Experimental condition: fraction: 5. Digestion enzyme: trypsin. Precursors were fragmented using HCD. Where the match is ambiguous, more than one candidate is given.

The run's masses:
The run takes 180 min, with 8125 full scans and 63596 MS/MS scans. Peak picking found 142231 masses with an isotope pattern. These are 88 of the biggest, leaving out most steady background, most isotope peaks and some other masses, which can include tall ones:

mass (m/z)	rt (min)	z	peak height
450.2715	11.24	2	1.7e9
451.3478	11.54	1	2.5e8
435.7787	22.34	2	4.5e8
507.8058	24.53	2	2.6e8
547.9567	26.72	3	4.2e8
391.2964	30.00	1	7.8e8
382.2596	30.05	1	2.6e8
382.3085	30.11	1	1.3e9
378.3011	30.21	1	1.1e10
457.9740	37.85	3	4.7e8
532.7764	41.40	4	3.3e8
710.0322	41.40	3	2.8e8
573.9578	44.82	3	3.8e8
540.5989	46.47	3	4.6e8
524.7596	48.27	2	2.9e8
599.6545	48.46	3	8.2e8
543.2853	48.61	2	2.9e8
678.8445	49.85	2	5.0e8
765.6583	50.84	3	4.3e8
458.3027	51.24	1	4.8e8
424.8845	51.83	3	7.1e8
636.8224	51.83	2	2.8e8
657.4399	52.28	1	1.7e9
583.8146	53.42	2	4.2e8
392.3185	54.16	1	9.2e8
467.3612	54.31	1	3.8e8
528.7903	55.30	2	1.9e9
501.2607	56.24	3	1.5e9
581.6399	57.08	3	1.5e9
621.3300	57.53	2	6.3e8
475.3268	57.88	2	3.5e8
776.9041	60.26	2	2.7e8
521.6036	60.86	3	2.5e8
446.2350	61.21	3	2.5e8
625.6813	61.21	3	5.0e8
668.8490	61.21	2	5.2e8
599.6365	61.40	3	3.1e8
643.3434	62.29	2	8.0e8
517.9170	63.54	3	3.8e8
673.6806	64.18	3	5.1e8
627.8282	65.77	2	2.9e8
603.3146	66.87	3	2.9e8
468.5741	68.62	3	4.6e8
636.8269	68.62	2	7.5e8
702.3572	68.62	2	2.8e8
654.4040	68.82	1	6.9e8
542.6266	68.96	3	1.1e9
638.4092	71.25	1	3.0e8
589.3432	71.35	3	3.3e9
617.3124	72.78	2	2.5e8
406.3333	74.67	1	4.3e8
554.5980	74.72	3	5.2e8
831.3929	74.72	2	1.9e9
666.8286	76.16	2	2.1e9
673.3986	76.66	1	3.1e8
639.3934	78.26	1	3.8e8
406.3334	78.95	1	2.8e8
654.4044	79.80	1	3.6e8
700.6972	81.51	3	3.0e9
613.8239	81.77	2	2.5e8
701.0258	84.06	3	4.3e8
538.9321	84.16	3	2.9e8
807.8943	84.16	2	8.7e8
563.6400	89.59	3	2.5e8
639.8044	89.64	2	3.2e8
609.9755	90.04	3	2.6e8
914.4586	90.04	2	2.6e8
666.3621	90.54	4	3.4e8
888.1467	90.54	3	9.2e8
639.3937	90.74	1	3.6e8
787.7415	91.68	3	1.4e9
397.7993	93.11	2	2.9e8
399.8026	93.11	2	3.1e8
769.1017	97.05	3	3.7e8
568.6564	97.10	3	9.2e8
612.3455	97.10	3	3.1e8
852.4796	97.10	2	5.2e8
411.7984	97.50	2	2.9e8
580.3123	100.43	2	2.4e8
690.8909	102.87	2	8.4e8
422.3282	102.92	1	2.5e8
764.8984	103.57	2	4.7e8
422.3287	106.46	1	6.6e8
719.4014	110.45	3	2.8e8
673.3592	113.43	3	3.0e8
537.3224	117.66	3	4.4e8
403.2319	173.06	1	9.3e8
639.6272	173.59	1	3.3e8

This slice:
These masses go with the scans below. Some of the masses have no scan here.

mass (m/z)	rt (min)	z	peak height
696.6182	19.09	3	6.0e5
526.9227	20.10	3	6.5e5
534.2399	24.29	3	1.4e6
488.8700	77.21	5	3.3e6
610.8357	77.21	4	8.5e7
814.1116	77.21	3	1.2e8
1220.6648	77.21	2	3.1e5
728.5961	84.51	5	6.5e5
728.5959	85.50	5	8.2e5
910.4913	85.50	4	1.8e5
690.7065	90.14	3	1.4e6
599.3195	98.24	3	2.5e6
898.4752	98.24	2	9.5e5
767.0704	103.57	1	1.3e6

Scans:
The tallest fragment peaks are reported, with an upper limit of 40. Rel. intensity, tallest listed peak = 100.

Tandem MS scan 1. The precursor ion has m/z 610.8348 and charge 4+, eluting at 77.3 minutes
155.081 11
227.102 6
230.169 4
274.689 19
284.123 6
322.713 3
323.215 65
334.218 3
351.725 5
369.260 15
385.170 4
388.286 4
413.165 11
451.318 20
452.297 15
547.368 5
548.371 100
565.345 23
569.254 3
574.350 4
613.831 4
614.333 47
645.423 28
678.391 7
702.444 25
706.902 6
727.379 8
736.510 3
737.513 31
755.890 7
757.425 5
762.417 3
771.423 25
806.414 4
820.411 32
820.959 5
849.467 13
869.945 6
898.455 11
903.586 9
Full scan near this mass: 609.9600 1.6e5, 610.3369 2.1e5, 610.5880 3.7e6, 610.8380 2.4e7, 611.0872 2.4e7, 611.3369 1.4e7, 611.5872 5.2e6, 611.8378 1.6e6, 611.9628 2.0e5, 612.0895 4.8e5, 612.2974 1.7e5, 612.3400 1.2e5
Interpretation: [TMTpro]-K[TMTpro]PS[Phospho]PEPEGEVGPPK[TMTpro] (prob. 0.99)
Peak annotations: internal GP 155.081, internal PE 227.102, y2++ 274.689, internal PEG 284.123, y3++ 323.215, y4++ 351.725, b1++ 369.260, internal EPEG 413.165, y1 451.318, b3-H3PO4++ 452.297, y2 548.371, b5-H3PO4++ 565.345, internal PEGEVG 569.254, b5++ 614.333, y3 645.423, b7-H3PO4++ 678.391, y4 702.444, b8-H3PO4++ 706.902, b7++ 727.379, b1 737.513, b8++ 755.890, b9-H3PO4++ 771.423, b9++ 820.411, b10-H3PO4++ 820.959, b11-H3PO4++ 849.467, b10++ 869.945, b11++ 898.455, b3-H3PO4 903.586

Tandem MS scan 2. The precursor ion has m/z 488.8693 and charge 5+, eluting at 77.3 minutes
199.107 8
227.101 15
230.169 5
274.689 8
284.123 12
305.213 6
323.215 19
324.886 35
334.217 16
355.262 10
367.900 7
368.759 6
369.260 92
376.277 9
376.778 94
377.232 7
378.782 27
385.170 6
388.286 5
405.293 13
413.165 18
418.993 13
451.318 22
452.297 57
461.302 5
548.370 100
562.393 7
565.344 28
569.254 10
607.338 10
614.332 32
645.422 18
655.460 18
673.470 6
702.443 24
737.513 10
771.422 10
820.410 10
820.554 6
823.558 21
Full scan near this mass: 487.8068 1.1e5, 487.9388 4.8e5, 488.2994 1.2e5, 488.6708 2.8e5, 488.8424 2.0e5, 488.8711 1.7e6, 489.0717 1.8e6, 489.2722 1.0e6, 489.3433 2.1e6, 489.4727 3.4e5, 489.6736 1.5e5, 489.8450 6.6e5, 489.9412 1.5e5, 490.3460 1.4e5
Same neutral mass as scan 1, in a different charge state and at about the same time. The peaks in common include that scan's b5++, b9++, y1, y2, y2++, y3, y3++ and y4.
Interpretation: [TMTpro]-K[TMTpro]PS[Phospho]PEPEGEVGPPK[TMTpro] (prob. 0.98)
Peak annotations: internal PE-CO 199.107, internal PE 227.101, y2++ 274.689, internal PEG 284.123, intact tag 305.213, y3++ 323.215, b1++ 369.260, internal EPEG 413.165, y1 451.318, b3-H3PO4++ 452.297, y2 548.370, b5-H3PO4++ 565.344, internal PEGEVG 569.254, y9++ 607.338, b5++ 614.332, y3 645.422, y4 702.443, b1 737.513, b9-H3PO4++ 771.422, b9++ 820.410

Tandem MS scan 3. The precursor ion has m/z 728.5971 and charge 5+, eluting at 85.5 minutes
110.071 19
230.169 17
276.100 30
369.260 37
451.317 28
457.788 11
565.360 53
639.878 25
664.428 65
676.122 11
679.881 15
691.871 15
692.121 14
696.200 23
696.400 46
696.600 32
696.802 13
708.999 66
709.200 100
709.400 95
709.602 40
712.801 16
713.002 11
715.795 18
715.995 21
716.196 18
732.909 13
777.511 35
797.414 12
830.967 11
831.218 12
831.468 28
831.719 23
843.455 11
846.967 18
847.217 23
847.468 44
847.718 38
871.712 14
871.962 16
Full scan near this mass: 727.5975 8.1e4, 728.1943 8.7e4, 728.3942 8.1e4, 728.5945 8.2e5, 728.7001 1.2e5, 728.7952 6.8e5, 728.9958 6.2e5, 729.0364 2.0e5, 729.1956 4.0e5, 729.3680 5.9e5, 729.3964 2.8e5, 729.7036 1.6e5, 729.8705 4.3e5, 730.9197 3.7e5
Interpretation: [TMTpro]-K[TMTpro]PSELN[Deamidated]GEAS[Phospho]K[TMTpro]SQEM[Oxidation]VHLVNK[TMTpro] (prob. 0.90)
Peak annotations: imm H 110.071, b1++ 369.260, y1 451.317, y5++ 457.788, y2 565.360, b6++ 639.878, y3 664.428, parent-H3PO4^5 708.999, parent-H3PO4^5 iso1 709.200, parent-H3PO4^5 iso2 709.400, parent-H3PO4^5 iso3 709.602, parent-CH4SO^5 715.795, parent-CH4SO^5 iso1 715.995, parent-CH4SO^5 iso2 716.196, b8++ 732.909, y4 777.511

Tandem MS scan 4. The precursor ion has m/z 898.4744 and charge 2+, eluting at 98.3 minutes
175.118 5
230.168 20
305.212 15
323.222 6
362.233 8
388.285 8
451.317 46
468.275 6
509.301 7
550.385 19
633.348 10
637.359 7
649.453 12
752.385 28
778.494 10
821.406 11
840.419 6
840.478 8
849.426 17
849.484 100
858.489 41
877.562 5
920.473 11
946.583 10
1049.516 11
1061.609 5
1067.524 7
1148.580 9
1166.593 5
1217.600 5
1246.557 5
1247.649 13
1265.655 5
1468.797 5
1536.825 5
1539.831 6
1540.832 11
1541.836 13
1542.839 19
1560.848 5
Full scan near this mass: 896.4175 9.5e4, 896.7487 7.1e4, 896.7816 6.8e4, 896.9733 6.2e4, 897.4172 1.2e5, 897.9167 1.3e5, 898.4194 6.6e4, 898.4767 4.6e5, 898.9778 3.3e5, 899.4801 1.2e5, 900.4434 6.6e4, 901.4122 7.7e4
Interpretation: [TMTpro]-GFQDS[Phospho]VEVVK[TMTpro] (prob. 0.99)
Peak annotations: intact tag 305.212, b1 362.233, y1 451.317, b2 509.301, y2 550.385, b3 637.359, y3 649.453, b4 752.385, y4 778.494, b5-H3PO4 821.406, parent-H3PO4++ 849.484, y5 877.562, b6-H3PO4 920.473, y6-H3PO4 946.583, b7-H3PO4 1049.516, y7-H3PO4 1061.609, b8-H3PO4 1148.580, b8 1246.557, b9-H3PO4 1247.649

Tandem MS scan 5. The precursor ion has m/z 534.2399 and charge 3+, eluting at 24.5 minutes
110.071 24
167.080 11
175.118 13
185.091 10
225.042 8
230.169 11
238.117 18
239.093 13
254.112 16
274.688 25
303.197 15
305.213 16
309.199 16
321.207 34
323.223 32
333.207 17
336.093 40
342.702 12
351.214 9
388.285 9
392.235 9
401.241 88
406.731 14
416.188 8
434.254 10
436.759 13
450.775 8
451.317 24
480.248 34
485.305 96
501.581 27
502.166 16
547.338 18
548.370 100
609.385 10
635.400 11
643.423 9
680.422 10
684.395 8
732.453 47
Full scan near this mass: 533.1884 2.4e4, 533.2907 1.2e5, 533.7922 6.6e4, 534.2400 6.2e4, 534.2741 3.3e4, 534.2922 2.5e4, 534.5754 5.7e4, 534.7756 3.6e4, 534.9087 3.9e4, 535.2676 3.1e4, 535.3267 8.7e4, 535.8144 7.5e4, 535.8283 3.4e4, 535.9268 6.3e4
Interpretation: [TMTpro]-DDS[Phospho]S[Phospho]PSPK[TMTpro] (prob. 0.90)
Peak annotations: y2++ 274.688, intact tag 305.213, y3-H2O++ 309.199, y5-H3PO4++ 401.241, y1 451.317, parent-H3PO4+++ 501.581, y2 548.370, y3 635.400, y4 732.453

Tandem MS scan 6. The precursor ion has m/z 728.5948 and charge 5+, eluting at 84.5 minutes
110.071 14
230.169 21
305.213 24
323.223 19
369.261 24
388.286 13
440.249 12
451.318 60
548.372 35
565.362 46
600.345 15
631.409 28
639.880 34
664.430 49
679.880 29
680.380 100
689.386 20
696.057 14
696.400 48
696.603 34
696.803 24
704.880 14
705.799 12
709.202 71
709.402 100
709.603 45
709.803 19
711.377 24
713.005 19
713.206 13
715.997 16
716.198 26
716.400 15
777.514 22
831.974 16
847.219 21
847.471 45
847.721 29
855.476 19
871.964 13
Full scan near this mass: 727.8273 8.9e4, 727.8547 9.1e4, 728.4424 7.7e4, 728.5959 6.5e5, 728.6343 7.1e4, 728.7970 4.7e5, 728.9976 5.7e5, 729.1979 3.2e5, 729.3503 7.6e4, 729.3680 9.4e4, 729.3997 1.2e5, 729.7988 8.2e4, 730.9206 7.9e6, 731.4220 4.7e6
The same precursor as scan 3. Shared peaks include that scan's b1++, b6++, y1, y2, y3 and y4.
Interpretation: [TMTpro]-K[TMTpro]PSELN[Deamidated]GEAS[Phospho]K[TMTpro]SQEM[Oxidation]VHLVNK[TMTpro] (prob. 0.70)
Peak annotations: imm H 110.071, intact tag 305.213, b1++ 369.261, y1 451.318, y2 565.362, b6++ 639.880, y3 664.430, y4 777.514

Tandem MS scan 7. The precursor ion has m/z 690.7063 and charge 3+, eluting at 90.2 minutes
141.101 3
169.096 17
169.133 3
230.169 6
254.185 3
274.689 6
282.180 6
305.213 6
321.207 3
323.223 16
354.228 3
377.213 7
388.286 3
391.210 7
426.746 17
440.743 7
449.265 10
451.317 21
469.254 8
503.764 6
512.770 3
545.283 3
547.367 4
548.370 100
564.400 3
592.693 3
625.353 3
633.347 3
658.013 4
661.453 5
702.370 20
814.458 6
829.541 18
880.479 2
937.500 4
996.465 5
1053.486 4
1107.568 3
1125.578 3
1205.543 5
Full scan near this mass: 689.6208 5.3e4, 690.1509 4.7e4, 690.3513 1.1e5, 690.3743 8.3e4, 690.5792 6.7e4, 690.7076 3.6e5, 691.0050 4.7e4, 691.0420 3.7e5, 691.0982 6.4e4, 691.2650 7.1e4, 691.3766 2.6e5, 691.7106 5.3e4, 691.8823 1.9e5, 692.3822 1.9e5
Interpretation: [TMTpro]-GSPSS[Phospho]PVGSTPAIPK[TMTpro] (prob. 0.98)
Peak annotations: internal PA-CO 141.101, internal PA 169.096, y2++ 274.689, internal PAI 282.180, intact tag 305.213, b2 449.265, y1 451.317, y2 548.370, b4 633.347, y3 661.453, b5-H3PO4 702.370, y5 829.541, b7 996.465, b8 1053.486

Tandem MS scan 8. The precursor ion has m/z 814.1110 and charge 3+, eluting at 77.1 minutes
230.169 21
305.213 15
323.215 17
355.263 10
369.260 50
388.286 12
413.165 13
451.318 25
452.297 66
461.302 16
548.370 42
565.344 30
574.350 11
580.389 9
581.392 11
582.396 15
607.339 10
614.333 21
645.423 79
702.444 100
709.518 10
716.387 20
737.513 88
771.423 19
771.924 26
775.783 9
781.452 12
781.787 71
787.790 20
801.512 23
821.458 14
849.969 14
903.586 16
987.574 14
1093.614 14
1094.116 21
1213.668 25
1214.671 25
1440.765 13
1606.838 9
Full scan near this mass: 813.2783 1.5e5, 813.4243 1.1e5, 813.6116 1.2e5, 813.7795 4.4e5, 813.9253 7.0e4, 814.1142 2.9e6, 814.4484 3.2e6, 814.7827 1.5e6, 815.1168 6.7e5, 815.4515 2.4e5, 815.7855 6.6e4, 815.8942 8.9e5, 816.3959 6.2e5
Same neutral mass as scan 2, in a different charge state and at about the same time. The peaks in common include that scan's b1++, b5++, y1, y2, y3, y3++, y4 and y9++.
Interpretation: [TMTpro]-K[TMTpro]PS[Phospho]PEPEGEVGPPK[TMTpro] (prob. 0.98)
Peak annotations: intact tag 305.213, y3++ 323.215, b1++ 369.260, internal EPEG 413.165, y1 451.318, b3-H3PO4++ 452.297, y2 548.370, b5-H3PO4++ 565.344, y9++ 607.339, b5++ 614.333, y3 645.423, y4 702.444, a1 709.518, b1 737.513, b9-H3PO4++ 771.423, b9-H3PO4++ iso1 771.924, parent-H3PO4+++ 781.452, y5 801.512, b3-H3PO4 903.586, y7 987.574, y9 1213.668, y9 iso1 1214.671

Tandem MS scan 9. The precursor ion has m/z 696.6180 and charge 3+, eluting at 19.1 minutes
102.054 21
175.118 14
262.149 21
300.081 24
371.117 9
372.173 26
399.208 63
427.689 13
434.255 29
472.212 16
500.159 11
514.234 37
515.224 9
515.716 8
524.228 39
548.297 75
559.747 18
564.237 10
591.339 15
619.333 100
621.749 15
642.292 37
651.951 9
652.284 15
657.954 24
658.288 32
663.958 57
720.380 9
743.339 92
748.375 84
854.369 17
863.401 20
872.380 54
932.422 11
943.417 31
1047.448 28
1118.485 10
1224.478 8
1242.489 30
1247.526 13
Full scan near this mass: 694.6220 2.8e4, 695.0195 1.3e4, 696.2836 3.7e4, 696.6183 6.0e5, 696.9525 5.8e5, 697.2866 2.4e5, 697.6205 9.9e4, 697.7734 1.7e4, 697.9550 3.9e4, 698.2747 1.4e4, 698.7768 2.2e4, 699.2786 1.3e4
Interpretation: [TMTpro]-ENAEDS[Phospho]DAETQDHSR (prob. 0.99)
Peak annotations: imm E 102.054, y1 175.118, y2 262.149, y6++ 372.173, y3 399.208, y7-H2O++ 427.689, b1 434.255, y8++ 472.212, y4 514.234, b2 548.297, y10-H3PO4++ 564.237, a3 591.339, b3 619.333, y11-H3PO4++ 621.749, y5 642.292, parent-H3PO4+++ 663.958, a4 720.380, y6 743.339, b4 748.375, y7-H2O 854.369, b5 863.401, y7 872.380, b6-H3PO4 932.422, y8 943.417, b7-H3PO4 1047.448, b8-H3PO4 1118.485, y11-H3PO4 1242.489, b9-H3PO4 1247.526

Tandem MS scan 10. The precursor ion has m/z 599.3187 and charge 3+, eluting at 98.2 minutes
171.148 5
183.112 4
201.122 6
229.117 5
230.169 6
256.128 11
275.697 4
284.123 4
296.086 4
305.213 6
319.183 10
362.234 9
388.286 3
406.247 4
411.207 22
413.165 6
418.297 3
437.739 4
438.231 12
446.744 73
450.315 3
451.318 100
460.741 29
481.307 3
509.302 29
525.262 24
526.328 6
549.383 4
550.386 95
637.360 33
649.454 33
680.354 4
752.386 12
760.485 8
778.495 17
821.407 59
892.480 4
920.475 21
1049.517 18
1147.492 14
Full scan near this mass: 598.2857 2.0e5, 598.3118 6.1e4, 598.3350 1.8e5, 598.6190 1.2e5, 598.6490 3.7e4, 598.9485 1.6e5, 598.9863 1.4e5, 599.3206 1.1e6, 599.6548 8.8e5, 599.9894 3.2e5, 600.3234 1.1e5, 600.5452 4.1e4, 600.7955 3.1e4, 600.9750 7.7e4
The same neutral mass as scan 4, at another charge and at about the same time. Recurring here: scan 4's b1, b2, b3, b4, y1, y2, y3 and y4.
Interpretation: [TMTpro]-GFQDS[Phospho]VEVVK[TMTpro] (prob. 0.99)
Peak annotations: internal VE-CO 201.122, internal VE 229.117, y2++ 275.697, intact tag 305.213, b1 362.234, y1 451.318, a2 481.307, b2 509.302, y2 550.386, b3 637.360, y3 649.454, b4 752.386, y4-H2O 760.485, y4 778.495, b5-H3PO4 821.407, b6-H3PO4 920.475, b7-H3PO4 1049.517, b7 1147.492

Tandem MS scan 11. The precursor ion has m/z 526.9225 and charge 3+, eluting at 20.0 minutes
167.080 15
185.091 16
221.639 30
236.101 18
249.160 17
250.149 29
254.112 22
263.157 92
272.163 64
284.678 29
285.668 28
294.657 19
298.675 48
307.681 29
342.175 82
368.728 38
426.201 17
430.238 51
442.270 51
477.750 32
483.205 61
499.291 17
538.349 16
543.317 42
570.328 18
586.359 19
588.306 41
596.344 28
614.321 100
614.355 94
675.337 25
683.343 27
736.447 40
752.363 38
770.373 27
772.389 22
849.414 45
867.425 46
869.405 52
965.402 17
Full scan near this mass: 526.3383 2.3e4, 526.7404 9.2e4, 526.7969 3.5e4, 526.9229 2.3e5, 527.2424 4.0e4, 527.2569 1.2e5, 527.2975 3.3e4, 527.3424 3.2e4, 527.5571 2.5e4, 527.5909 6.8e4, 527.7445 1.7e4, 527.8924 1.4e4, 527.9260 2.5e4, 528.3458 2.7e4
Interpretation: [TMTpro]-HTAPSS[Phospho]PSPGTR (prob. 0.95)
Peak annotations: internal PS-H2O 167.080, internal PS 185.091, b1++ 221.639, b2-H2O++ 263.157, b2++ 272.163, b3-H2O++ 298.675, b3++ 307.681, y7-H3PO4++ 342.175, y4 430.238, b1 442.270, y9++ 483.205, b2 543.317, a3 586.359, b3-H2O 596.344, y6 614.321, b3 614.355, y7-H3PO4 683.343, y8-H3PO4 770.373, y9-H3PO4 867.425, y9 965.402

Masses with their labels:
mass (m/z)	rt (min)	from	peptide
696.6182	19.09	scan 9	[TMTpro]-ENAEDS[Phospho]DAETQDHSR
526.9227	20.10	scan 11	[TMTpro]-HTAPSS[Phospho]PSPGTR
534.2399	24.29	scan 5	[TMTpro]-DDS[Phospho]S[Phospho]PSPK[TMTpro]
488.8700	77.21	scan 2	[TMTpro]-K[TMTpro]PS[Phospho]PEPEGEVGPPK[TMTpro]
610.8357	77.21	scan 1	[TMTpro]-K[TMTpro]PS[Phospho]PEPEGEVGPPK[TMTpro]
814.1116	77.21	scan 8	[TMTpro]-K[TMTpro]PS[Phospho]PEPEGEVGPPK[TMTpro]
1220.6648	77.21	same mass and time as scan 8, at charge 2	[TMTpro]-K[TMTpro]PS[Phospho]PEPEGEVGPPK[TMTpro]
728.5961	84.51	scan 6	[TMTpro]-K[TMTpro]PSELN[Deamidated]GEAS[Phospho]K[TMTpro]SQEM[Oxidation]VHLVNK[TMTpro] (uncertain)
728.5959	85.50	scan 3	[TMTpro]-K[TMTpro]PSELN[Deamidated]GEAS[Phospho]K[TMTpro]SQEM[Oxidation]VHLVNK[TMTpro]
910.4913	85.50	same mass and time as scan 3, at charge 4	[TMTpro]-K[TMTpro]PSELN[Deamidated]GEAS[Phospho]K[TMTpro]SQEM[Oxidation]VHLVNK[TMTpro]
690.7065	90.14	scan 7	[TMTpro]-GSPSS[Phospho]PVGSTPAIPK[TMTpro]
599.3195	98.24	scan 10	[TMTpro]-GFQDS[Phospho]VEVVK[TMTpro]
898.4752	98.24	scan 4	[TMTpro]-GFQDS[Phospho]VEVVK[TMTpro]
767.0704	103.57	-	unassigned